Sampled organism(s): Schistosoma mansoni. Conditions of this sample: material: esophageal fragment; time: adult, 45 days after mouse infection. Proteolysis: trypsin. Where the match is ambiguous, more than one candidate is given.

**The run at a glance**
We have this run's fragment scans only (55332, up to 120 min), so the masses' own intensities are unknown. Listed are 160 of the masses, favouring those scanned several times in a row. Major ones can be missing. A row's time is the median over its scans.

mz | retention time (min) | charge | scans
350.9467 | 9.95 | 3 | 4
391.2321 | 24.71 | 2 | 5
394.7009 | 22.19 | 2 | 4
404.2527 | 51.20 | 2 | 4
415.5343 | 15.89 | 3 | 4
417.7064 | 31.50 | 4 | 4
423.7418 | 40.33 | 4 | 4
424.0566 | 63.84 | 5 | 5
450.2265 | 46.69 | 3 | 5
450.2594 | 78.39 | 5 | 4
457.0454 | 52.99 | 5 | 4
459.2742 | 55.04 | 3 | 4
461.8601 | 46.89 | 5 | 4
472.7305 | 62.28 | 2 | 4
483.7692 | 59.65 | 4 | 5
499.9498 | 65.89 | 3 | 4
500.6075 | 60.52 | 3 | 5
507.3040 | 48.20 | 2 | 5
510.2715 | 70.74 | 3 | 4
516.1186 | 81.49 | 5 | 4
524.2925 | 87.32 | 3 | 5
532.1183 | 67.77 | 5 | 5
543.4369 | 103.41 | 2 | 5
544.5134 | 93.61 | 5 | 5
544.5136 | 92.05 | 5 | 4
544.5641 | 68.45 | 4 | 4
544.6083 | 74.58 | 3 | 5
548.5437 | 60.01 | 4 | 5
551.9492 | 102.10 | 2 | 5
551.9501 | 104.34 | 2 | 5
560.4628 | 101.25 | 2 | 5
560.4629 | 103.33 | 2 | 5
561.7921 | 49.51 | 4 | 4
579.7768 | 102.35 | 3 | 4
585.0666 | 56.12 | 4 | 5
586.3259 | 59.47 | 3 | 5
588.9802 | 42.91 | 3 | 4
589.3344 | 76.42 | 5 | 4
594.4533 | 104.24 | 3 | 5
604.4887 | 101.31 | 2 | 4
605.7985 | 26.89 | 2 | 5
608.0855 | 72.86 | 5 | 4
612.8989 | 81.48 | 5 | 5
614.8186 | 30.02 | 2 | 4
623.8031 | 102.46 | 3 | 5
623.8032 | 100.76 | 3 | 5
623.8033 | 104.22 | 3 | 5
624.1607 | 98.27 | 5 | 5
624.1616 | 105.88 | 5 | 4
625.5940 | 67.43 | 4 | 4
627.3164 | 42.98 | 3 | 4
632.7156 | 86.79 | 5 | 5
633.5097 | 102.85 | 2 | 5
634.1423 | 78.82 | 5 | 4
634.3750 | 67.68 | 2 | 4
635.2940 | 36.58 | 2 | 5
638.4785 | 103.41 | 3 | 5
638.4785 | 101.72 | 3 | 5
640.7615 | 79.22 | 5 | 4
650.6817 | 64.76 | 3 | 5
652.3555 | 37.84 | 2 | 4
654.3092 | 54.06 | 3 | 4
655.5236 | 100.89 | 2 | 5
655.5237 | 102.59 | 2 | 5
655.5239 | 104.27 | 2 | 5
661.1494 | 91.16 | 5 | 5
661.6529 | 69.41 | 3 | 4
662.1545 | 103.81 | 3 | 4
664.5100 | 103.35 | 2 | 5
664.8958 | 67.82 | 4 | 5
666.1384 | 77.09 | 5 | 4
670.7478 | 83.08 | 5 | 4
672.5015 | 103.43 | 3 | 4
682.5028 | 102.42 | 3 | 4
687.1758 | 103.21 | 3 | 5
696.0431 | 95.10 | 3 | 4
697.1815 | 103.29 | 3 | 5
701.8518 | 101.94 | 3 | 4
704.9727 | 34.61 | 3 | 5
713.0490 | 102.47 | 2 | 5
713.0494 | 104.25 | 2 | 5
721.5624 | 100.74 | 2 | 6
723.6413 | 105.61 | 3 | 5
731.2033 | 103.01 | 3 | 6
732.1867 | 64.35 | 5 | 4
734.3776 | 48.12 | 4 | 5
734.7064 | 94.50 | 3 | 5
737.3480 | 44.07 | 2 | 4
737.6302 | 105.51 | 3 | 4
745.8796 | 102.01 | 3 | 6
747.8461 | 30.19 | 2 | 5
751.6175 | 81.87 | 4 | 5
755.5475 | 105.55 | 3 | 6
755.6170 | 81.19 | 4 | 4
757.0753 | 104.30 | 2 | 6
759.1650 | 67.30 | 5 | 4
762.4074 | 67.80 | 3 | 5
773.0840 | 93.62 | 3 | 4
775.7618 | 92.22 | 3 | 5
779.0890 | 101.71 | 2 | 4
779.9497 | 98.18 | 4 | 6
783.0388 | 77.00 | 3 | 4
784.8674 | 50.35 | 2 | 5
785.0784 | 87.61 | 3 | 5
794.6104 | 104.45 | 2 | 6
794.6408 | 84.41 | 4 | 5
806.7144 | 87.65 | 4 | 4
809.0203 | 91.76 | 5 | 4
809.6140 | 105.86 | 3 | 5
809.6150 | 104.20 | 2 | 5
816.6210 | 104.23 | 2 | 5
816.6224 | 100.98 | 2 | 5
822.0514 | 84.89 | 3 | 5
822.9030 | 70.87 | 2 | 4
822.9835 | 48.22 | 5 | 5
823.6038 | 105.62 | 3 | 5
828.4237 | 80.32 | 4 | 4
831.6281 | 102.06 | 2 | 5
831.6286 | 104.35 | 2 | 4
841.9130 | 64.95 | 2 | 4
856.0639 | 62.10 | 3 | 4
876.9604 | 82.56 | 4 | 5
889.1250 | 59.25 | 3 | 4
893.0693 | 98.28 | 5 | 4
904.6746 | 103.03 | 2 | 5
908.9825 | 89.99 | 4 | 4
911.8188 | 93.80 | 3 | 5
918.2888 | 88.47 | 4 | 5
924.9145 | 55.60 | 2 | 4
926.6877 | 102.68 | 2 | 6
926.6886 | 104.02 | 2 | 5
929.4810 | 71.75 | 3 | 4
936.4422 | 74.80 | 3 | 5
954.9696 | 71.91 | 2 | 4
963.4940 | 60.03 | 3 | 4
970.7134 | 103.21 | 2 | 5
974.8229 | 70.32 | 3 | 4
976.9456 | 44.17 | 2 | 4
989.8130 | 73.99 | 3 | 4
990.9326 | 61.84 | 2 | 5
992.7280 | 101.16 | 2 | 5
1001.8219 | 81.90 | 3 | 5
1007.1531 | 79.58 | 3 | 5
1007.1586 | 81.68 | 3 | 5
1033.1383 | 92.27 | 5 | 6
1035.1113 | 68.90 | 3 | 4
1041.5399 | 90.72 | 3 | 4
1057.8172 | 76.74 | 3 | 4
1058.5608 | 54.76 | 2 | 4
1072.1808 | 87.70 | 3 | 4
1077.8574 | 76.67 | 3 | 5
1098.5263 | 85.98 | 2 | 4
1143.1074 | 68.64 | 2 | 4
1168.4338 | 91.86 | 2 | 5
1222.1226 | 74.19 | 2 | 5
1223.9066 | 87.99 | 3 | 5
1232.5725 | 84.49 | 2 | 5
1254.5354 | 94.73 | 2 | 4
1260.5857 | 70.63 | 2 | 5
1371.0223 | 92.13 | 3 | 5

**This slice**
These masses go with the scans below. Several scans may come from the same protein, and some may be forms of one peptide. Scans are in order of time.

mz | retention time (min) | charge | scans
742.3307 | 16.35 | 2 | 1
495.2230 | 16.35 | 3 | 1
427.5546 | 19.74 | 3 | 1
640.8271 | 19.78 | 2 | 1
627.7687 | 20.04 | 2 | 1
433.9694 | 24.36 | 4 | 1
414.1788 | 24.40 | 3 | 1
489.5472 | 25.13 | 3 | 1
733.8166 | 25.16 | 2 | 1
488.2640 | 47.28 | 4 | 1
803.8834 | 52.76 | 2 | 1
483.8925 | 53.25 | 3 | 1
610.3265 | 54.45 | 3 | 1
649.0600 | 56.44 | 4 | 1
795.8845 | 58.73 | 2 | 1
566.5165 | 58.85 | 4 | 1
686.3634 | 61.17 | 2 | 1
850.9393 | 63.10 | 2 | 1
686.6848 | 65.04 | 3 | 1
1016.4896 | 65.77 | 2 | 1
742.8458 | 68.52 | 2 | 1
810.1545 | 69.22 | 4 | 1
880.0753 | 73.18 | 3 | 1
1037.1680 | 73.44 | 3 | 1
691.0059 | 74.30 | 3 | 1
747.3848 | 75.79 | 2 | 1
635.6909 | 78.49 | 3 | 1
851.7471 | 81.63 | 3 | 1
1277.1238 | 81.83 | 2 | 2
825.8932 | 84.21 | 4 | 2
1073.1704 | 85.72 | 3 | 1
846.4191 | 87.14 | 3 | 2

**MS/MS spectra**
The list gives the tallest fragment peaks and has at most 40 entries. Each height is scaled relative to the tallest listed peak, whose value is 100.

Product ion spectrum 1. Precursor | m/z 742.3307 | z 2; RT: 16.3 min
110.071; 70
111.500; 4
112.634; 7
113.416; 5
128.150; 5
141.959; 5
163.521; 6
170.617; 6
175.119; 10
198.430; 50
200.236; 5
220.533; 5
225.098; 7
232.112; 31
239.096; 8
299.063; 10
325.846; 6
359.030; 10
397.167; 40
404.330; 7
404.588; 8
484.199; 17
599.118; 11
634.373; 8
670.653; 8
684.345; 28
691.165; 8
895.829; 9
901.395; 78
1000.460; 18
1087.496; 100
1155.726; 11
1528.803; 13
Possible sequences:
1) C[Carbamidomethyl]VHSVGC[Carbamidomethyl]PTSSHR (confidence 90%)
Assignments: y1 = 175.119 | y6 = 684.345 | y8 = 901.395 | y9 = 1000.460 | y10 = 1087.496 | b3 = 397.167 | b4 = 484.199 | a2 = 232.112 | internal HS = 225.098 | immonium H = 110.071

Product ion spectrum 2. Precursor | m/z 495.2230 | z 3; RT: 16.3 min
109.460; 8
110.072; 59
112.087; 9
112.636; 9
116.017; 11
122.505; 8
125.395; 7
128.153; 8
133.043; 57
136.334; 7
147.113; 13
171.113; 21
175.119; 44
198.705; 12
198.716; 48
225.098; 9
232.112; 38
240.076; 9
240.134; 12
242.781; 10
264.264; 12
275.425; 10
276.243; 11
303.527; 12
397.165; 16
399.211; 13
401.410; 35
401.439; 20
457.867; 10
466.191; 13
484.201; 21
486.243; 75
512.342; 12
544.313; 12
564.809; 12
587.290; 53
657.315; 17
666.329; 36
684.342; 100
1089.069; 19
Same neutral mass as scan 1, at another charge and at about the same time. The peaks in common include scan 1's b3, b4, y1 and y6.
Possible sequences:
1) C[Carbamidomethyl]VHSVGC[Carbamidomethyl]PTSSHR (confidence 99%)
Assignments: y1 = 175.119 | y3 = 399.211 | y4 = 486.243 | y5 = 587.290 | y6 = 684.342 | b3 = 397.165 | b4 = 484.201 | y6-H2O = 666.329 | b4-H2O = 466.191 | a1 = 133.043 | a2 = 232.112 | internal HS = 225.098 | immonium H = 110.072 | immonium R-NH3 = 112.087

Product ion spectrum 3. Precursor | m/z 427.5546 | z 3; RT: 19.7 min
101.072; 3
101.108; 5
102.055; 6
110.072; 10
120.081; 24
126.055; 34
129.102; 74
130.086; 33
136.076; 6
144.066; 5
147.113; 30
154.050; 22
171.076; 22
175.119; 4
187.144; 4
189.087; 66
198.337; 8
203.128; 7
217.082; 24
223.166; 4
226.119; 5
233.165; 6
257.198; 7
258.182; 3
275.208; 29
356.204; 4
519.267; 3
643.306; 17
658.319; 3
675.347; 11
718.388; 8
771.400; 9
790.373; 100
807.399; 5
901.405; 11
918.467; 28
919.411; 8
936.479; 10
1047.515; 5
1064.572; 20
Possible sequences:
1) SEFIREEDKK (confidence 90%)
Assignments: y1 = 147.113 | y2 = 275.208 | y8 = 1064.572 | b2 = 217.082 | y1-H2O = 129.102 | y1-NH3 = 130.086 | y2-H2O = 257.198 | y2-NH3 = 258.182 | a2 = 189.087 | immonium K = 101.108 | immonium E = 102.055 | immonium F = 120.081

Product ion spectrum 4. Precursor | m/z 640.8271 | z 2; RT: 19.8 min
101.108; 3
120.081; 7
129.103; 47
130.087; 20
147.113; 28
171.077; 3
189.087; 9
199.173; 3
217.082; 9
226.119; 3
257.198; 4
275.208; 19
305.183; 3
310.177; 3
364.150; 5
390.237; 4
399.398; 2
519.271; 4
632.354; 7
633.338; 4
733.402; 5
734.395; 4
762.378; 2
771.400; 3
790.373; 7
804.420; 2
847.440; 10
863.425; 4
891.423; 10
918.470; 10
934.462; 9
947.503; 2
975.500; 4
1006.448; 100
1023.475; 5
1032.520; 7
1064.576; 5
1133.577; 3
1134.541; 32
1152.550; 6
Same neutral mass as scan 3, in a different charge state and at about the same time. Recurring here: that scan's b2, y1, y2 and y8.
Possible sequences:
1) SEFIREEDKK (confidence 99%)
Assignments: y1 = 147.113 | y2 = 275.208 | y3 = 390.237 | y6 = 804.420 | y8 = 1064.576 | b2 = 217.082 | b3 = 364.150 | b5 = 633.338 | b6 = 762.378 | b7 = 891.423 | b8 = 1006.448 | b9 = 1134.541 | y1-H2O = 129.103 | y1-NH3 = 130.087 | y2-H2O = 257.198 | a2 = 189.087 | a7 = 863.425 | immonium K = 101.108 | immonium F = 120.081

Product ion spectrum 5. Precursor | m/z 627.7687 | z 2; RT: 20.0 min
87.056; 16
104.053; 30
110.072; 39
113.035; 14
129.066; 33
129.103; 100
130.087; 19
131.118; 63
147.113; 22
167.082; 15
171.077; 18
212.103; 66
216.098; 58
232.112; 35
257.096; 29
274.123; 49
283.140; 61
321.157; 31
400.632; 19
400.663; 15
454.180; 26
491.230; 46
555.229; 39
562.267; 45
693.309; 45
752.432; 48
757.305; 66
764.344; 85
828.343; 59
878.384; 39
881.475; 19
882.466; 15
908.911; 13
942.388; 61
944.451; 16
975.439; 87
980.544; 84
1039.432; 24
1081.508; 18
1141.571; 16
Possible sequences:
1) TNPNAMATC[Carbamidomethyl]M[Oxidation]K (confidence 99%)
Assignments: y1 = 147.113 | y3 = 454.180 | y4 = 555.229 | y6 = 757.305 | y7 = 828.343 | y8 = 942.388 | y9 = 1039.432 | b2 = 216.098 | y1-H2O = 129.103 | y1-NH3 = 130.087 | y4-CH4SO = 491.230 | y5-CH4SO = 562.267 | y6-CH4SO = 693.309 | y7-CH4SO = 764.344 | y8-CH4SO = 878.384 | y9-CH4SO = 975.439 | internal AMA = 274.123 | internal PNA = 283.140 | immonium N = 87.056 | immonium M = 104.053

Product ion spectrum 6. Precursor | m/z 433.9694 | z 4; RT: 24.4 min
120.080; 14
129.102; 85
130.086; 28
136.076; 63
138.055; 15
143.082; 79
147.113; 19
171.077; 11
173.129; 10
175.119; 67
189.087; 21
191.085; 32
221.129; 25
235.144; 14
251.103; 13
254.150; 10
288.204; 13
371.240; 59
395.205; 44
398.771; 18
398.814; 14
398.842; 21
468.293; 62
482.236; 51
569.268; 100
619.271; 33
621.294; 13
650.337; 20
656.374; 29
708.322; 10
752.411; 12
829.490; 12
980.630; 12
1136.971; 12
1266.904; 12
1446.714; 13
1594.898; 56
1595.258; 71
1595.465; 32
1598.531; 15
Possible sequences:
1) SMSQQHQHLSTPPVR (confidence 90%)
Assignments: y1 = 175.119 | y3 = 371.240 | y4 = 468.293 | y6 = 656.374 | a2 = 191.085

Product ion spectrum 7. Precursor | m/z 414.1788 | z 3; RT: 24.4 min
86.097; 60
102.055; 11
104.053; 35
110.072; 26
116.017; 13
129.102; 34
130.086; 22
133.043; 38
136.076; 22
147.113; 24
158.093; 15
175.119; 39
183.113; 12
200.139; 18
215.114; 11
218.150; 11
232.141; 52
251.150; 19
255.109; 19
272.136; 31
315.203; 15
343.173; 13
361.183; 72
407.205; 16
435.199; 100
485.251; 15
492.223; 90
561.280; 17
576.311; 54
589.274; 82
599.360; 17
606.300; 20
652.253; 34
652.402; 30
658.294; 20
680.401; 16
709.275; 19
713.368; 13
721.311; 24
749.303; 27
Possible sequences:
1) DRYPGC[Carbamidomethyl]MEGR (confidence 99%)
Assignments: y1 = 175.119 | y2 = 232.141 | y3 = 361.183 | y4 = 492.223 | y5 = 652.253 | y6 = 709.275 | b2 = 272.136 | b3 = 435.199 | b5 = 589.274 | b6 = 749.303 | y1-NH3 = 158.093 | y2-NH3 = 215.114 | y3-H2O = 343.173 | b2-NH3 = 255.109 | a3 = 407.205 | a5 = 561.280 | a6 = 721.311 | immonium E = 102.055 | immonium M = 104.053 | immonium C(cam) = 133.043 | immonium Y = 136.076

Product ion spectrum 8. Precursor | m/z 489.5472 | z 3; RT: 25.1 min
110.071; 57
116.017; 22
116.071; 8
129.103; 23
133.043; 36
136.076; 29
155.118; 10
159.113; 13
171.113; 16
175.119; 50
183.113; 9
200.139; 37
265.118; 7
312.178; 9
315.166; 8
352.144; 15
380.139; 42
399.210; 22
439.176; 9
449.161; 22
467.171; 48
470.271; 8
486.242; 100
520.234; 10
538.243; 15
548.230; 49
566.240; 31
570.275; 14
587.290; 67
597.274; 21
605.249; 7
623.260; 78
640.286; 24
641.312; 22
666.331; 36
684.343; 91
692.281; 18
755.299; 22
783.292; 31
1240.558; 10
Compared with scan 1, this peptide measures about 17.03 Da lighter. Shared peaks include scan 1's y1 and y6. Moved by the same mass: that scan's b3 to 380.139, b4 to 467.171.
Possible sequences:
1) C[Pyro-carbamidomethyl]VHSVGC[Carbamidomethyl]PTSSHR (confidence 70%)
Assignments: y1 = 175.119 | y2 = 312.178 | y3 = 399.210 | y4 = 486.242 | y5 = 587.290 | y6 = 684.343 | b3 = 380.139 | b4 = 467.171 | b5 = 566.240 | b6 = 623.260 | b7 = 783.292 | y6-H2O = 666.331 | b4-H2O = 449.161 | b5-H2O = 548.230 | b6-H2O = 605.249 | a1 = 116.017 | a3 = 352.144 | a4 = 439.176 | a5 = 538.243 | a7 = 755.299 | immonium H = 110.071 | immonium C(cam) = 133.043

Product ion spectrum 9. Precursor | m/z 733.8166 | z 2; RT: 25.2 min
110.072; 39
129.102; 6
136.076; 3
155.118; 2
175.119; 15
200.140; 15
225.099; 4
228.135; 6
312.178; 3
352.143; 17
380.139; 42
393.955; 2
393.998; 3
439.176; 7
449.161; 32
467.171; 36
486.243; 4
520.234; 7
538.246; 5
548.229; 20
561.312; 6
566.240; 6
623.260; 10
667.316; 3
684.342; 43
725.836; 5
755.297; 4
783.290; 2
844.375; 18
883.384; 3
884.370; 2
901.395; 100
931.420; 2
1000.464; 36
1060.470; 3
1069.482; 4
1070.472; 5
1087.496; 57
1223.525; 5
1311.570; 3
Compared with scan 1, the neutral mass is about 17.03 Da lighter. The peaks in common include scan 1's y1, y6, y8, y9 and y10. Shifted by that mass: that scan's b3 to 380.139, b4 to 467.171.
Possible sequences:
1) C[Pyro-carbamidomethyl]VHSVGC[Carbamidomethyl]PTSSHR (confidence 70%)
Assignments: y1 = 175.119 | y2 = 312.178 | y4 = 486.243 | y6 = 684.342 | y7 = 844.375 | y8 = 901.395 | y9 = 1000.464 | y10 = 1087.496 | b3 = 380.139 | b4 = 467.171 | b5 = 566.240 | b6 = 623.260 | b7 = 783.290 | y6-NH3 = 667.316 | y8-H2O = 883.384 | y8-NH3 = 884.370 | y10-H2O = 1069.482 | y10-NH3 = 1070.472 | b4-H2O = 449.161 | b5-H2O = 548.229 | a3 = 352.143 | a4 = 439.176 | a5 = 538.246 | a7 = 755.297 | internal HS = 225.099 | immonium H = 110.072

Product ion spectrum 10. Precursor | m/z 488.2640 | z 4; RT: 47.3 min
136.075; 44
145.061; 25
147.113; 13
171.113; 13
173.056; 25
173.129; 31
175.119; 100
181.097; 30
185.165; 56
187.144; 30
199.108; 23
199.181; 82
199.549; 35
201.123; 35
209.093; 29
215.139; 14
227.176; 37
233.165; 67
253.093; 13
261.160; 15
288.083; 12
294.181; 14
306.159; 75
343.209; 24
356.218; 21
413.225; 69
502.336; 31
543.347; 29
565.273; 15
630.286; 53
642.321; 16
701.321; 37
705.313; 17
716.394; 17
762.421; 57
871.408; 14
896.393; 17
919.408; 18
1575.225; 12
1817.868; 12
Possible sequences:
1) LIEPTILEEDRLDTHR (confidence 90%)
Assignments: y1 = 175.119 | y3 = 413.225 | y10²⁺ = 642.321 | b2 = 227.176 | b3 = 356.218 | a2 = 199.181

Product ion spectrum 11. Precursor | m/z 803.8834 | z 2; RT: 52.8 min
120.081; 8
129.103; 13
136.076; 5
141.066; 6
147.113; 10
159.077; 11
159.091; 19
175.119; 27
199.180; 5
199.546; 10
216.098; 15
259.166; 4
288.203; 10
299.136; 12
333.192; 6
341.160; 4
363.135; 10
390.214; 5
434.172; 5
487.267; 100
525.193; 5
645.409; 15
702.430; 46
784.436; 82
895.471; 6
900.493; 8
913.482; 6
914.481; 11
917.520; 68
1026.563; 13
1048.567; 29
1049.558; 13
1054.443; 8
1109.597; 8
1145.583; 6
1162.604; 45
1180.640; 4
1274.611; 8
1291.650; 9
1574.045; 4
Possible sequences:
1) TNM[Oxidation]AM[Oxidation]LEPSLPGWK (confidence 99%)
Assignments: y1 = 147.113 | y2 = 333.192 | y3 = 390.214 | y4 = 487.267 | y7 = 784.436 | y8 = 913.482 | y9 = 1026.563 | b2 = 216.098 | b3 = 363.135 | b4 = 434.172 | y1-H2O = 129.103 | y8-H2O = 895.471 | y10-CH4SO = 1109.597 | y11-CH4SO = 1180.640 | b3-CH4SO = 299.136 | internal PGW = 341.160 | immonium W = 159.091

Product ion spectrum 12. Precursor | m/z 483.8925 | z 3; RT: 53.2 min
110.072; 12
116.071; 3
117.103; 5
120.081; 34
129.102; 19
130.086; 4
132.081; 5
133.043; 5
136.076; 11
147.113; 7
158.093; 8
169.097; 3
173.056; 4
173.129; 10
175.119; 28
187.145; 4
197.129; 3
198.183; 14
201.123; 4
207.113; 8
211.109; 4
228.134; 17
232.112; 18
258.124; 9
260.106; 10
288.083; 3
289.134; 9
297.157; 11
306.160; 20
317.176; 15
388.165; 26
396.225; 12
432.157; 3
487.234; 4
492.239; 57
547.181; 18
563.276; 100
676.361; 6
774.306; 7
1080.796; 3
Possible sequences:
1) VQC[Carbamidomethyl]VGDDIAWMR (confidence 99%)
Assignments: y1 = 175.119 | y2 = 306.160 | y3 = 492.239 | y4 = 563.276 | y5 = 676.361 | b2 = 228.134 | b3 = 388.165 | b4 = 487.234 | b7 = 774.306 | y1-NH3 = 158.093 | y2-NH3 = 289.134 | b2-NH3 = 211.109 | internal GD = 173.056 | internal C[Carbamidomethyl]V-CO = 232.112 | internal AW = 258.124 | internal C[Carbamidomethyl]V = 260.106 | internal GDD = 288.083 | internal C[Carbamidomethyl]VGD = 432.157 | immonium C(cam) = 133.043

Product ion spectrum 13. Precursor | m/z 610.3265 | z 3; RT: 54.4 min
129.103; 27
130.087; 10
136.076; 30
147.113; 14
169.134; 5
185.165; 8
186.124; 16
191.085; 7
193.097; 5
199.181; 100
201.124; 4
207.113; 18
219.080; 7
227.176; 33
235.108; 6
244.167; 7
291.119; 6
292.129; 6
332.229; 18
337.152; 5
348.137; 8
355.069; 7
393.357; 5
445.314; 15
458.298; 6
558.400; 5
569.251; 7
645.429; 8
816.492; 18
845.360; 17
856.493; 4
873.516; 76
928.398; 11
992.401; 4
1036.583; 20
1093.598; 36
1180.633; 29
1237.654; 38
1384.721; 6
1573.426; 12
Possible sequences:
1) LIMSFGSGYGGNSLLGKK (confidence 99%)
Assignments: y1 = 147.113 | y3 = 332.229 | y4 = 445.314 | y5 = 558.400 | y6 = 645.429 | y8 = 816.492 | y9 = 873.516 | y10 = 1036.583 | y11 = 1093.598 | y12 = 1180.633 | y13 = 1237.654 | y14 = 1384.721 | b2 = 227.176 | y1-H2O = 129.103 | y1-NH3 = 130.087 | y9-NH3 = 856.493 | a2 = 199.181 | internal GK = 186.124 | internal MS-CO = 191.085 | internal SL = 201.124 | internal SF-CO = 207.113 | internal MS = 219.080 | internal SF = 235.108 | internal SFG = 292.129 | immonium Y = 136.076

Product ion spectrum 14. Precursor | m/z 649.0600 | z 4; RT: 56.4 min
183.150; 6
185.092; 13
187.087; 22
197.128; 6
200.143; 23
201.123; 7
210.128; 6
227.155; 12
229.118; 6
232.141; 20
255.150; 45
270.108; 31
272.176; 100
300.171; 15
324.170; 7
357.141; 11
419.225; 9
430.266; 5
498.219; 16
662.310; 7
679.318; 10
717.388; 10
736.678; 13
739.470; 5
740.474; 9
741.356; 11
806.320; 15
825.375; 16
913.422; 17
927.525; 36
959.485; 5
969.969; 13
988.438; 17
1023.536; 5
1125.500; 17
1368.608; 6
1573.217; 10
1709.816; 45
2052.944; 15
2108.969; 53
Possible sequences:
1) WISPGDLDVEIKDRYPGC[Carbamidomethyl]MEGR (confidence 90%)
Assignments: y2 = 232.141 | y7 = 806.320 | y9 = 1125.500 | y11 = 1368.608 | y12²⁺ = 741.356 | y14 = 1709.816 | y17 = 2052.944 | b2 = 300.171 | a2 = 272.176 | internal PGD = 270.108 | internal SPGD = 357.141 | internal PGDLD = 498.219

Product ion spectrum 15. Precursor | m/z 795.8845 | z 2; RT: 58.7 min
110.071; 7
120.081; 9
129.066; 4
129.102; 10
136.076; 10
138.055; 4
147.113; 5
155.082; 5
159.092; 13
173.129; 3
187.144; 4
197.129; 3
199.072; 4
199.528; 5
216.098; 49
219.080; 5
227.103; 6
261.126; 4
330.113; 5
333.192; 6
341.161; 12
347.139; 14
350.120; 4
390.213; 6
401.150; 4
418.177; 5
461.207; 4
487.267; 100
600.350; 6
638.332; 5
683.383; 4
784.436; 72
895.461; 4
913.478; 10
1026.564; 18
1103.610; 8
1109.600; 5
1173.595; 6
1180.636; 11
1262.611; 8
Compared with scan 11, this peptide measures about 16.00 Da lighter. Shared peaks include scan 11's b2, y1, y2, y3, y4, y7, y8 and y9. Shifted by that mass: that scan's b3 to 347.139, b4 to 418.177.
Possible sequences:
1) TNMAM[Oxidation]LEPSLPGWK (confidence 99%)
Assignments: y1 = 147.113 | y2 = 333.192 | y3 = 390.213 | y4 = 487.267 | y5 = 600.350 | y7 = 784.436 | y8 = 913.478 | y9 = 1026.564 | y10 = 1173.595 | b2 = 216.098 | b3 = 347.139 | b4 = 418.177 | y1-H2O = 129.102 | y8-H2O = 895.461 | y10-CH4SO = 1109.600 | y11-CH4SO = 1180.636 | b2-NH3 = 199.072 | b3-NH3 = 330.113 | b4-NH3 = 401.150 | internal PG = 155.082 | internal AM[Oxidation] = 219.080 | internal EP = 227.103 | internal M[Oxidation]L = 261.126 | internal PGW = 341.161 | internal MAM[Oxidation] = 350.120 | internal AM[Oxidation]LE = 461.207 | internal PSLPGW = 638.332 | immonium W = 159.092

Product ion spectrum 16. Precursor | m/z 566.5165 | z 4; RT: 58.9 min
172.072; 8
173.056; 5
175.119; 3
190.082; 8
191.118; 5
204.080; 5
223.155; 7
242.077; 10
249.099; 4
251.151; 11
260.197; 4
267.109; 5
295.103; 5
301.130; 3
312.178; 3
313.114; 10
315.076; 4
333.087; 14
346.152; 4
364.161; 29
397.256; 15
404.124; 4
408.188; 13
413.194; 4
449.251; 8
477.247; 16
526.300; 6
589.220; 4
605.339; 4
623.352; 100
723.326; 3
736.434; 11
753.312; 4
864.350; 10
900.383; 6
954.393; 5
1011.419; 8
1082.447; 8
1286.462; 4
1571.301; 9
Possible sequences:
1) DGC[Carbamidomethyl]AFFQHYC[Carbamidomethyl]QLLPEHIK (confidence 99%)
Assignments: y2 = 260.197 | y3 = 397.256 | y4 = 526.300 | y5 = 623.352 | y5²⁺ = 312.178 | y6 = 736.434 | b2 = 173.056 | b3 = 333.087 | b4 = 404.124 | b10 = 1286.462 | y5-H2O = 605.339 | b3-H2O = 315.076 | internal HI-CO = 223.155 | internal EH-H2O = 249.099 | internal HI = 251.151 | internal EH = 267.109 | internal HY = 301.130 | internal PEH-H2O = 346.152 | internal PEH = 364.161 | internal FQH = 413.194 | internal LPEH = 477.247 | internal QHYC[Carbamidomethyl] = 589.220

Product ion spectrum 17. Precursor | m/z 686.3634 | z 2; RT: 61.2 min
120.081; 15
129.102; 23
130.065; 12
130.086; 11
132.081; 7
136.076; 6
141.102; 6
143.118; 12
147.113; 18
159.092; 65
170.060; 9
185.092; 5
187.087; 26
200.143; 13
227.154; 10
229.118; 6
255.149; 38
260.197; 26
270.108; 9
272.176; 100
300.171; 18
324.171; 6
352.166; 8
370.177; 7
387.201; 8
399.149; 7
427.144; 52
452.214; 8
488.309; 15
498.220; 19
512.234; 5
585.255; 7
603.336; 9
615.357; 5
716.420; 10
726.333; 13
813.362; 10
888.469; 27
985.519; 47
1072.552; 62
Relative to scan 14, this peptide measures about 1221.50 Da lighter. Shared peaks include that scan's b2. Moved by the same mass: that scan's y11 to 147.113 (y1 here), y14 to 488.309 (y4 here).
Possible sequences:
1) WISPGDLDVEIK (confidence 99%)
Assignments: y1 = 147.113 | y2 = 260.197 | y4 = 488.309 | y5 = 603.336 | y6 = 716.420 | y8 = 888.469 | y9 = 985.519 | y10 = 1072.552 | b2 = 300.171 | b3 = 387.201 | y1-H2O = 129.102 | y1-NH3 = 130.086 | a2 = 272.176 | internal SP = 185.092 | internal DL = 229.118 | internal PGD = 270.108 | internal PGDLD = 498.220 | immonium W = 159.092

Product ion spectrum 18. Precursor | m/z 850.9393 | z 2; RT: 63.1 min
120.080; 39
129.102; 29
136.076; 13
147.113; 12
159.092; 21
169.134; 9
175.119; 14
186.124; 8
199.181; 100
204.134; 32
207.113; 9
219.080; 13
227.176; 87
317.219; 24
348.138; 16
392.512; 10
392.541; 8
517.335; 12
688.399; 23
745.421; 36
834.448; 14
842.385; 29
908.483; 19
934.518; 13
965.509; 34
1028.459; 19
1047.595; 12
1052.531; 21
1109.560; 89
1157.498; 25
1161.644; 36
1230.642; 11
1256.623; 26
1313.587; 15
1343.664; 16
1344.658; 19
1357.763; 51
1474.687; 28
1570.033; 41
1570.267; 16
Relative to scan 13, this peptide measures about 128.09 Da lighter. Recurring here: that scan's b2 and y1. Shifted by that mass: that scan's y3 to 204.134 (y2 here), y4 to 317.219 (y3 here), y6 to 517.335 (y5 here), y8 to 688.399 (y7 here), y9 to 745.421 (y8 here).
Possible sequences:
1) LIMSFGSGYGGNSLLGK (confidence 99%)
Assignments: y1 = 147.113 | y2 = 204.134 | y3 = 317.219 | y5 = 517.335 | y7 = 688.399 | y8 = 745.421 | y9 = 908.483 | y10 = 965.509 | y11 = 1052.531 | y12 = 1109.560 | y13 = 1256.623 | y14 = 1343.664 | y15 = 1474.687 | b2 = 227.176 | y1-H2O = 129.102 | y2-H2O = 186.124 | a2 = 199.181 | internal MS = 219.080 | immonium F = 120.080 | immonium Y = 136.076 | y14 M+1 = 1344.658
Likely interfering peptide: NSWGVEWGENGYFR, charge 2, m/z 850.88; its peaks: y1 = 175.119 | y7 = 842.385 | y8 = 1028.459 | y9 = 1157.498 | y11 = 1313.587

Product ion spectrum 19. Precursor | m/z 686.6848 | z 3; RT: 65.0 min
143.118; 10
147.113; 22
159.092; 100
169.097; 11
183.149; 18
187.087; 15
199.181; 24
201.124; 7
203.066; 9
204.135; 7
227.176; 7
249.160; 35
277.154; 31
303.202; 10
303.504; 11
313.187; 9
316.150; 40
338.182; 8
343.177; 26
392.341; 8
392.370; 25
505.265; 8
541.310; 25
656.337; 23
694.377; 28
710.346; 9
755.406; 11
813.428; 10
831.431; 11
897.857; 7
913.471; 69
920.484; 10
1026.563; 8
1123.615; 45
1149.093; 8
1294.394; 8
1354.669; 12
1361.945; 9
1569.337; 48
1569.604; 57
Possible sequences:
1) SDIYLLDDPLSAVDTHVGK (confidence 99%)
Assignments: y1 = 147.113 | y2 = 204.135 | y3 = 303.202 | y5 = 541.310 | y6 = 656.337 | y7 = 755.406 | y9 = 913.471 | y10 = 1026.563 | y11 = 1123.615 | b2 = 203.066 | b3 = 316.150 | y10-NH3²⁺ = 505.265 | internal THV = 338.182

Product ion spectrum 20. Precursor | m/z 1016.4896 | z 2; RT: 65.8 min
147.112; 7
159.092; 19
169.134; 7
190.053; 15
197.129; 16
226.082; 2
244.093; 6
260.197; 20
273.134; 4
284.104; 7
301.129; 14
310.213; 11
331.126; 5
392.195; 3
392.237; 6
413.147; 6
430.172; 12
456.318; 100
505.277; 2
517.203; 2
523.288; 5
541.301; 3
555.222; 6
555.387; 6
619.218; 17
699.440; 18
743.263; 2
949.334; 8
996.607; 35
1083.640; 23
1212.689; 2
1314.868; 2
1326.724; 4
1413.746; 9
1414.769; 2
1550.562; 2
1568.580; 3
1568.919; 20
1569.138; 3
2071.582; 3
Possible sequences:
1) [Acetyl]-M[Oxidation]WNESNESPSLGSVPVIK (confidence 99%)
Assignments: y1 = 147.112 | y2 = 260.197 | y4 = 456.318 | y5 = 555.387 | y7 = 699.440 | y10 = 996.607 | y11 = 1083.640 | y12 = 1212.689 | y13 = 1326.724 | y14 = 1413.746 | b1 = 190.053 | b4 = 619.218 | b7 = 949.334 | b4-CH4SO = 555.222 | internal VP-CO = 169.134 | internal VP = 197.129 | internal NE-H2O = 226.082 | internal NE = 244.093 | internal WN-CO = 273.134 | internal WN = 301.129 | internal PVI = 310.213 | internal NES = 331.126 | internal WNE = 430.172 | internal WNES = 517.203 | internal PSLGSV = 541.301 | immonium W = 159.092

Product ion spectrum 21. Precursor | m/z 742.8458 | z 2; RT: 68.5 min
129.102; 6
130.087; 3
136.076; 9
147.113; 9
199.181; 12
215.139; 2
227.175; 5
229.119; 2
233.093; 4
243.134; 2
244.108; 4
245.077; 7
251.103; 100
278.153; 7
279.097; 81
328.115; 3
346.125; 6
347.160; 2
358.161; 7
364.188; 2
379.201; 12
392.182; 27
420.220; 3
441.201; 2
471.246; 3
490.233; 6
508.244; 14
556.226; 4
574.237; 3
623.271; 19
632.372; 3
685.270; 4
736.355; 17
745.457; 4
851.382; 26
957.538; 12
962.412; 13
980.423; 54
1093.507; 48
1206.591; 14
Possible sequences:
1) DYLLEDIDETMK (confidence 99%)
Assignments: y1 = 147.113 | y2 = 278.153 | y3 = 379.201 | y4 = 508.244 | y5 = 623.271 | y6 = 736.355 | y7 = 851.382 | y8 = 980.423 | y9 = 1093.507 | y10 = 1206.591 | b2 = 279.097 | b3 = 392.182 | y1-H2O = 129.102 | y1-NH3 = 130.087 | y4-H2O = 490.233 | y8-H2O = 962.412 | a2 = 251.103 | a3 = 364.188 | internal LL-CO = 199.181 | internal LE-CO = 215.139 | internal LL = 227.175 | internal DI = 229.119 | internal LE = 243.134 | internal ED = 245.077 | internal DET-H2O = 328.115 | internal DET = 346.125 | internal LED = 358.161 | internal LLED = 471.246 | immonium Y = 136.076
Likely interfering peptide: GWVTQIATNATQPDLLVSASR, charge 3, m/z 743.40; its peaks: b2 = 244.108 | y4 = 420.220 | y6 = 632.372 | y7 = 745.457 | y9 = 957.538

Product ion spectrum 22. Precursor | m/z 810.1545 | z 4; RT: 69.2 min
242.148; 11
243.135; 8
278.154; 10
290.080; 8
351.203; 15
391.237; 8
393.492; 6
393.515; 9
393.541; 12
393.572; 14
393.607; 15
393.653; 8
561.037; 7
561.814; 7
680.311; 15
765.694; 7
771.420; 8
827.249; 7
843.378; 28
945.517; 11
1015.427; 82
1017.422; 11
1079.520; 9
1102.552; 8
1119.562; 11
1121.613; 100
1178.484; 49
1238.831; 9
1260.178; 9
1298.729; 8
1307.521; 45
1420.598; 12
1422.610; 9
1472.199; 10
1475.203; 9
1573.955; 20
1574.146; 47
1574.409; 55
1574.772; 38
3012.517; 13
Possible sequences:
1) KIQPAHFDALPLGTSLQLEYGDYC[Carbamidomethyl]ELMK (confidence 90%)
Assignments: y2 = 278.154 | y3 = 391.237 | y5 = 680.311 | y6 = 843.378 | y8 = 1015.427 | y9 = 1178.484 | y10 = 1307.521 | y11 = 1420.598 | b10 = 1121.613 | b26-NH3²⁺ = 1472.199 | internal IQ = 242.148 | internal LE = 243.135 | internal C[Carbamidomethyl]E = 290.080

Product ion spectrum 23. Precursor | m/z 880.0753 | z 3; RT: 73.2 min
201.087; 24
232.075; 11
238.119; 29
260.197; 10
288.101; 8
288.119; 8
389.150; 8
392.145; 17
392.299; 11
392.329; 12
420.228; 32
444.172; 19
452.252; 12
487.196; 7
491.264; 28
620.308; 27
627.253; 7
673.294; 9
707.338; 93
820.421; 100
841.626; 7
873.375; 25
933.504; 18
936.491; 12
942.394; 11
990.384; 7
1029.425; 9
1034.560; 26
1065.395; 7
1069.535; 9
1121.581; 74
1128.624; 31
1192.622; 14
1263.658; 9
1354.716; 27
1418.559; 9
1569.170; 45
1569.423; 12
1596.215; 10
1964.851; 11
Possible sequences:
1) AEAGDWGSVSSPAC[Carbamidomethyl]AASTLLSEAC[Carbamidomethyl]IK (confidence 99%)
Assignments: y2 = 260.197 | y3 = 420.228 | y4 = 491.264 | y5 = 620.308 | y6 = 707.338 | y7 = 820.421 | y8 = 933.504 | y9 = 1034.560 | y10 = 1121.581 | y11 = 1192.622 | y12 = 1263.658 | b2 = 201.087 | b5 = 444.172 | b9 = 873.375 | b10-H2O = 942.394 | b11-H2O = 1029.425 | internal AC[Carbamidomethyl] = 232.075 | internal SEA = 288.119

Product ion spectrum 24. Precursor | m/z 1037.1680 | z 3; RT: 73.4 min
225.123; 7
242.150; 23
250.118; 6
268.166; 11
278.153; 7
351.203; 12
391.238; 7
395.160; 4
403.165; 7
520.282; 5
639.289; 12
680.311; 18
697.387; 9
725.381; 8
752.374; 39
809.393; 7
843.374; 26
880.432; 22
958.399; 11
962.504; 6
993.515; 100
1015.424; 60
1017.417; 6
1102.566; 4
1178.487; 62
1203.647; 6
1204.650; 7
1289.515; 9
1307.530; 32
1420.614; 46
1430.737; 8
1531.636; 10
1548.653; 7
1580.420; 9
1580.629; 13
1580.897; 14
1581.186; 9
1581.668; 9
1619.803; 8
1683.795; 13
Compared with scan 22, the neutral mass is about 128.11 Da lighter. Shared peaks include scan 22's y2, y3, y5, y6, y8, y9, y10 and y11. Moved by the same mass: that scan's b10 to 993.515 (b9 here).
Possible sequences:
1) IQPAHFDALPLGTSLQLEYGDYC[Carbamidomethyl]ELMK (confidence 99%)
Assignments: y2 = 278.153 | y3 = 391.238 | y4 = 520.282 | y5 = 680.311 | y6 = 843.374 | y7 = 958.399 | y8 = 1015.424 | y9 = 1178.487 | y10 = 1307.530 | y11 = 1420.614 | b2 = 242.150 | b7 = 809.393 | b8 = 880.432 | b9 = 993.515 | b11 = 1203.647 | y10-H2O = 1289.515 | y12-NH3 = 1531.636 | b2-NH3 = 225.123 | b14-H2O = 1430.737 | internal PLG = 268.166 | internal C[Carbamidomethyl]EL = 403.165 | internal PAHFDA = 639.289 | b11 M+1 = 1204.650

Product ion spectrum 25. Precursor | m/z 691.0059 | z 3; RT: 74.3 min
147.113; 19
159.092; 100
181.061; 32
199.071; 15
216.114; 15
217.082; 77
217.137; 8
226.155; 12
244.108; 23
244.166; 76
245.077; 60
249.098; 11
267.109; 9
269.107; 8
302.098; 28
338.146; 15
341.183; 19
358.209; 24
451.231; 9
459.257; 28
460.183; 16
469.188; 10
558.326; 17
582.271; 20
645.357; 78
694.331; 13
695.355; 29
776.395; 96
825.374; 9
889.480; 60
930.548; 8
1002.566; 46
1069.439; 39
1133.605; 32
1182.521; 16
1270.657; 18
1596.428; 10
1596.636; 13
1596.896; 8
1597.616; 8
Possible sequences:
1) DEGWLAEHMLIMSVTNPK (confidence 99%)
Assignments: y1 = 147.113 | y2 = 244.166 | y3 = 358.209 | y4 = 459.257 | y5 = 558.326 | y6 = 645.357 | y7 = 776.395 | y8 = 889.480 | y9 = 1002.566 | y10 = 1133.605 | y11 = 1270.657 | b2 = 245.077 | b3 = 302.098 | b9 = 1069.439 | b10 = 1182.521 | y2-H2O = 226.155 | y3-NH3 = 341.183 | a2 = 217.082 | internal GW-CO = 216.114 | internal GW = 244.108 | internal EH-H2O = 249.098 | internal EH = 267.109 | internal HM = 269.107 | internal AEH = 338.146 | internal LAEH = 451.231 | internal AEHM = 469.188 | immonium W = 159.092

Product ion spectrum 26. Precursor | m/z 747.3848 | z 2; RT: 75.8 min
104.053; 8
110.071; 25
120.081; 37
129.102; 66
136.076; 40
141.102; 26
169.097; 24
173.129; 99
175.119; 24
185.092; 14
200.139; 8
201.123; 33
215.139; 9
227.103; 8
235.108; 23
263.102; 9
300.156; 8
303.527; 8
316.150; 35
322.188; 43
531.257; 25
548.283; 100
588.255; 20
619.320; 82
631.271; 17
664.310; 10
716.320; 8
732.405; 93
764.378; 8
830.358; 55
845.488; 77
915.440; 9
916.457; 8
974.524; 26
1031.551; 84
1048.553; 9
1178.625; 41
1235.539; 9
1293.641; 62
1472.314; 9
Possible sequences:
1) SIDFGELLAPEFR (confidence 99%)
Assignments: y1 = 175.119 | y2 = 322.188 | y4 = 548.283 | y5 = 619.320 | y6 = 732.405 | y7 = 845.488 | y8 = 974.524 | y9 = 1031.551 | y10 = 1178.625 | y11 = 1293.641 | b2 = 201.123 | b3 = 316.150 | y4-NH3 = 531.257 | b6-H2O = 631.271 | a2 = 173.129 | internal AP-CO = 141.102 | internal AP = 169.097 | internal PE = 227.103 | internal DF-CO = 235.108 | internal DF = 263.102 | internal GEL = 300.156 | immonium F = 120.081

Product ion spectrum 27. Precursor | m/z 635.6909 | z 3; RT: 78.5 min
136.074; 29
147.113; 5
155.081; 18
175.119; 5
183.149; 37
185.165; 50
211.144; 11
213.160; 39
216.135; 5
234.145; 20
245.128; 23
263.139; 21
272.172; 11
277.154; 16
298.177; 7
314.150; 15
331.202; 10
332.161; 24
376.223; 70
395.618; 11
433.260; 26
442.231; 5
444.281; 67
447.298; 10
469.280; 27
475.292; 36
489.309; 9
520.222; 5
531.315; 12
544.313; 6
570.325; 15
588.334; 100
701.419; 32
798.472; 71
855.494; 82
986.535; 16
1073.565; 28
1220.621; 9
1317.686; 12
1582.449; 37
Possible sequences:
1) VLYVIPFSMGPIGSPLSK (confidence 99%)
Assignments: y1 = 147.113 | y2 = 234.145 | y4 = 444.281 | y5 = 531.315 | y6 = 588.334 | y7 = 701.419 | y8 = 798.472 | y9 = 855.494 | y10 = 986.535 | y11 = 1073.565 | y13 = 1317.686 | b2 = 213.160 | b3 = 376.223 | b4 = 475.292 | y2-H2O = 216.135 | y6-H2O = 570.325 | a2 = 185.165 | a4 = 447.298 | internal GP = 155.081 | internal IP-CO = 183.149 | internal IP = 211.144 | internal PF = 245.128 | internal YV = 263.139 | internal LY = 277.154 | internal SPL = 298.177 | internal PFS-H2O = 314.150 | internal PFS = 332.161 | internal LYVI = 489.309 | internal PFSMG = 520.222 | immonium Y = 136.074

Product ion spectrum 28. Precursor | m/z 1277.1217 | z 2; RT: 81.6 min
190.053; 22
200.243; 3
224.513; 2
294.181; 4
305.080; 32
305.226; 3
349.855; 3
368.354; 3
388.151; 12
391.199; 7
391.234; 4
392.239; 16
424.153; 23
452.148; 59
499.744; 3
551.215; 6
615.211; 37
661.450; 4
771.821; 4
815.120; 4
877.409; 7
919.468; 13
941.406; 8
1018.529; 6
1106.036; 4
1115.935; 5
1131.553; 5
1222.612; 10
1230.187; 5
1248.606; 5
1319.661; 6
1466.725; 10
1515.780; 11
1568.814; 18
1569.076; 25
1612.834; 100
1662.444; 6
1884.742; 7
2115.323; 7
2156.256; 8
Possible sequences:
1) [Acetyl]-M[Oxidation]DFYINVPPPVHYLDVTEAFK (confidence 90%)
Assignments: y2 = 294.181 | y10 = 1222.612 | y13 = 1515.780 | y14 = 1612.834 | b1 = 190.053 | b2 = 305.080 | b3 = 452.148 | b4 = 615.211 | b7 = 941.406 | b3-CH4SO = 388.151 | b4-CH4SO = 551.215 | b7-CH4SO = 877.409 | a3 = 424.153 | internal YIN = 391.199 | internal VPPP = 391.234

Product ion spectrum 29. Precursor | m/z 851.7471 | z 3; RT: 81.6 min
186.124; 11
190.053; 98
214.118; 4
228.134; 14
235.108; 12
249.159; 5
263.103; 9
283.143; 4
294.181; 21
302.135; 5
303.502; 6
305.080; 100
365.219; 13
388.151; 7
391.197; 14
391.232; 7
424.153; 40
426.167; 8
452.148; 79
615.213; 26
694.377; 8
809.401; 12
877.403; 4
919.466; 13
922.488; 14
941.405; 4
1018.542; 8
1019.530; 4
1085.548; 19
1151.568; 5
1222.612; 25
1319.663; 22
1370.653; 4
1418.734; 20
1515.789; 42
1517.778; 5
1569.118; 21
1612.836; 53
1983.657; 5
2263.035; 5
Same neutral mass as scan 28, in a different charge state and at about the same time. Recurring here: that scan's b2, b3, b4, b7, y2, y10, y13 and y14.
Possible sequences:
1) [Acetyl]-M[Oxidation]DFYINVPPPVHYLDVTEAFK (confidence 90%)
Assignments: y2 = 294.181 | y3 = 365.219 | y6 = 694.377 | y7 = 809.401 | y8 = 922.488 | y9 = 1085.548 | y10 = 1222.612 | y12 = 1418.734 | y13 = 1515.789 | y14 = 1612.836 | b1 = 190.053 | b2 = 305.080 | b3 = 452.148 | b4 = 615.213 | b7 = 941.405 | b3-CH4SO = 388.151 | b7-CH4SO = 877.403 | a3 = 424.153 | internal NV-CO = 186.124 | internal NV = 214.118 | internal IN = 228.134 | internal DF-CO = 235.108 | internal DF = 263.103 | internal TEA = 302.135 | internal YIN = 391.197 | internal VPPP = 391.232 | internal DFY = 426.167

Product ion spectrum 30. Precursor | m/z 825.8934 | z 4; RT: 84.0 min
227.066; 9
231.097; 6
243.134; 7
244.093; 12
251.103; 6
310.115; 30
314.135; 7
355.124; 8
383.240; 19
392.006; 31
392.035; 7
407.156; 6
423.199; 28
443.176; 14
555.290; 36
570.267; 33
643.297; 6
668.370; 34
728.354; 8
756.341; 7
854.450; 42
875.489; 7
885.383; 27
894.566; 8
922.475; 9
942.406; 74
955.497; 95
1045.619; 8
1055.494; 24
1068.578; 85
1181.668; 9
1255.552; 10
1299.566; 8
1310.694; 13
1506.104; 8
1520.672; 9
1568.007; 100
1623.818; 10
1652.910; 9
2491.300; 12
Possible sequences:
1) DGHIFWEGLEDQYSPDTEIITWLGDHVK (confidence 99%)
Assignments: y3 = 383.240 | y5 = 555.290 | y6 = 668.370 | y7 = 854.450 | y8 = 955.497 | y9 = 1068.578 | y10 = 1181.668 | y11 = 1310.694 | y14 = 1623.818 | b3 = 310.115 | b4 = 423.199 | b5 = 570.267 | b6 = 756.341 | b7 = 885.383 | b8 = 942.406 | b9 = 1055.494 | b11 = 1299.566 | a6 = 728.354 | internal TE = 231.097 | internal LE = 243.134 | internal DQ = 244.093 | internal YS = 251.103 | internal PDT = 314.135 | internal DQY = 407.156 | internal PDTE = 443.176

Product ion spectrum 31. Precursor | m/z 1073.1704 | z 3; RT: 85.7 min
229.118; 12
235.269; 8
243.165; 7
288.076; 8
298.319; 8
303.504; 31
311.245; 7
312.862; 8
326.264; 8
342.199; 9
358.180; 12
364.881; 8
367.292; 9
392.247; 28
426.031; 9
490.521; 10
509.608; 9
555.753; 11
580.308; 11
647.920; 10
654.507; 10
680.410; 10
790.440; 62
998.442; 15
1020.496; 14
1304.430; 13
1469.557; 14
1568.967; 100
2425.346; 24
Possible sequences:
1) EVIFPLM[Oxidation]SYTEEDAELWQDDPIEYIR (confidence 60%)
Assignments: y4 = 580.308 | y6 = 790.440 | y8 = 1020.496 | b2 = 229.118 | b3 = 342.199 | internal PLM[Oxidation] = 358.180

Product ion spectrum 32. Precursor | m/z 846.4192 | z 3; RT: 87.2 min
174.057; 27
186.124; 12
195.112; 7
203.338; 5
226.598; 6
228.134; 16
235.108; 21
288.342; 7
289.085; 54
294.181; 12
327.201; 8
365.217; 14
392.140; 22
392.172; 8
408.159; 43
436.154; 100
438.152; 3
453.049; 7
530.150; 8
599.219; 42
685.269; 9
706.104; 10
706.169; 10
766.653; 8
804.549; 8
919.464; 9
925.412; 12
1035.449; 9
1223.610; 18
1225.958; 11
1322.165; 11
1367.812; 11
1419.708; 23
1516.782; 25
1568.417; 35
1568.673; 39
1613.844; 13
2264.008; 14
Relative to scan 29, this peptide measures about 15.98 Da lighter. The peaks in common include that scan's y2 and y3. Moved by the same mass: that scan's b3 to 436.154, b4 to 599.219, b7 to 925.412.
Possible sequences:
1) [Acetyl]-MDFYINVPPPVHYLDVTEAFK (confidence 90%)
Assignments: y2 = 294.181 | y3 = 365.217 | b1 = 174.057 | b2 = 289.085 | b3 = 436.154 | b4 = 599.219 | b7 = 925.412 | a3 = 408.159 | internal PP = 195.112 | internal IN = 228.134 | internal INV = 327.201

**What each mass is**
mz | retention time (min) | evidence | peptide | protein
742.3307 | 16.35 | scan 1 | C[Carbamidomethyl]VHSVGC[Carbamidomethyl]PTSSHR | phosphoenolpyruvate carboxykinase (GTP) (G4V721)
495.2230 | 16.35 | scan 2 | C[Carbamidomethyl]VHSVGC[Carbamidomethyl]PTSSHR | phosphoenolpyruvate carboxykinase (GTP) (G4V721)
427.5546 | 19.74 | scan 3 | SEFIREEDKK | Dipeptidyl peptidase 3 (G4VG40)
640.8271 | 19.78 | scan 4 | SEFIREEDKK | Dipeptidyl peptidase 3 (G4VG40)
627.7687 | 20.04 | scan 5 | TNPNAMATC[Carbamidomethyl]M[Oxidation]K | phosphoenolpyruvate carboxykinase (GTP) (G4V721)
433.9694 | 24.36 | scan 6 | SMSQQHQHLSTPPVR | Putative arp2/3 (A0A3Q0KL93)
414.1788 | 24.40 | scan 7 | DRYPGC[Carbamidomethyl]MEGR | phosphoenolpyruvate carboxykinase (GTP) (G4V721)
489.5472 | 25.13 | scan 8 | C[Pyro-carbamidomethyl]VHSVGC[Carbamidomethyl]PTSSHR (uncertain) | phosphoenolpyruvate carboxykinase (GTP) (G4V721), if the peptide is right
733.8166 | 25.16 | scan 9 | C[Pyro-carbamidomethyl]VHSVGC[Carbamidomethyl]PTSSHR (uncertain) | phosphoenolpyruvate carboxykinase (GTP) (G4V721), if the peptide is right
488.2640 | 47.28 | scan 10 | LIEPTILEEDRLDTHR | Putative multidrug resistance protein 1 (ATP-binding cassette C1) (A0A3Q0KLM1)
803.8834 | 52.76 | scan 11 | TNM[Oxidation]AM[Oxidation]LEPSLPGWK | phosphoenolpyruvate carboxykinase (GTP) (G4V721)
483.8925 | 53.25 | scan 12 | VQC[Carbamidomethyl]VGDDIAWMR | phosphoenolpyruvate carboxykinase (GTP) (G4V721)
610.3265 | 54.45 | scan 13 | LIMSFGSGYGGNSLLGKK | phosphoenolpyruvate carboxykinase (GTP) (G4V721)
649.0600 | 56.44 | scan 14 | WISPGDLDVEIKDRYPGC[Carbamidomethyl]MEGR | phosphoenolpyruvate carboxykinase (GTP) (G4V721)
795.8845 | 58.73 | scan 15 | TNMAM[Oxidation]LEPSLPGWK | phosphoenolpyruvate carboxykinase (GTP) (G4V721)
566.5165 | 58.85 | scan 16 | DGC[Carbamidomethyl]AFFQHYC[Carbamidomethyl]QLLPEHIK | Dipeptidyl peptidase 3 (G4VG40)
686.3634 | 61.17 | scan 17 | WISPGDLDVEIK | phosphoenolpyruvate carboxykinase (GTP) (G4V721)
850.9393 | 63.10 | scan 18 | LIMSFGSGYGGNSLLGK | phosphoenolpyruvate carboxykinase (GTP) (G4V721)
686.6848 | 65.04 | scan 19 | SDIYLLDDPLSAVDTHVGK | Putative multidrug resistance protein 1 (ATP-binding cassette C1) (A0A3Q0KLM1)
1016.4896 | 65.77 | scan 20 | [Acetyl]-M[Oxidation]WNESNESPSLGSVPVIK | phosphoenolpyruvate carboxykinase (GTP) (G4V721)
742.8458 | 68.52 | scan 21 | DYLLEDIDETMK | phosphoenolpyruvate carboxykinase (GTP) (G4V721)
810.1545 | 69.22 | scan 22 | KIQPAHFDALPLGTSLQLEYGDYC[Carbamidomethyl]ELMK | Dipeptidyl peptidase 3 (G4VG40)
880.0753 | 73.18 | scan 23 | AEAGDWGSVSSPAC[Carbamidomethyl]AASTLLSEAC[Carbamidomethyl]IK | Putative importin 7 (A0A3Q0KM42)
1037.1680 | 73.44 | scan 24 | IQPAHFDALPLGTSLQLEYGDYC[Carbamidomethyl]ELMK | Dipeptidyl peptidase 3 (G4VG40)
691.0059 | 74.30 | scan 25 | DEGWLAEHMLIMSVTNPK | phosphoenolpyruvate carboxykinase (GTP) (G4V721)
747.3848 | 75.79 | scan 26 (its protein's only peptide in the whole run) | SIDFGELLAPEFR | Ubiquitin carboxyl-terminal hydrolase 39 (G4VNY2) (rests on one peptide)
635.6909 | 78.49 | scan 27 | VLYVIPFSMGPIGSPLSK | phosphoenolpyruvate carboxykinase (GTP) (G4V721)
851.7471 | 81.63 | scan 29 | [Acetyl]-M[Oxidation]DFYINVPPPVHYLDVTEAFK | Dipeptidyl peptidase 3 (G4VG40)
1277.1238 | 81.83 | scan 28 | [Acetyl]-M[Oxidation]DFYINVPPPVHYLDVTEAFK | Dipeptidyl peptidase 3 (G4VG40)
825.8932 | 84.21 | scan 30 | DGHIFWEGLEDQYSPDTEIITWLGDHVK | phosphoenolpyruvate carboxykinase (GTP) (G4V721)
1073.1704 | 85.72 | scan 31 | EVIFPLM[Oxidation]SYTEEDAELWQDDPIEYIR (uncertain) | Putative importin 7 (A0A3Q0KM42), if the peptide is right
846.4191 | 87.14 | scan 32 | [Acetyl]-MDFYINVPPPVHYLDVTEAFK | Dipeptidyl peptidase 3 (G4VG40)

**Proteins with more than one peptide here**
- Scans 1, 2, 5, 7, 11, 12, 13, 14, 15, 17, 18, 20, 21, 25, 27 and 30: 14 peptides of phosphoenolpyruvate carboxykinase (GTP) (G4V721). These scans cover residues 1-18, 118-157, 195-207, 230-247, 260-277, 294-319, 346-356, 368-395 and 586-597 of its 626 residues. Scans 8 and 9 may belong here too.
- Scans 3, 4, 16, 22, 24, 28, 29 and 32: 5 peptides of Dipeptidyl peptidase 3 (G4VG40). These scans cover residues 1-21, 218-245, 411-420 and 632-649 of its 725 residues.
- Scans 10 and 19: 2 peptides of Putative multidrug resistance protein 1 (ATP-binding cassette C1) (A0A3Q0KLM1). These scans cover residues 867-885 and 1545-1560 of its 1752 residues.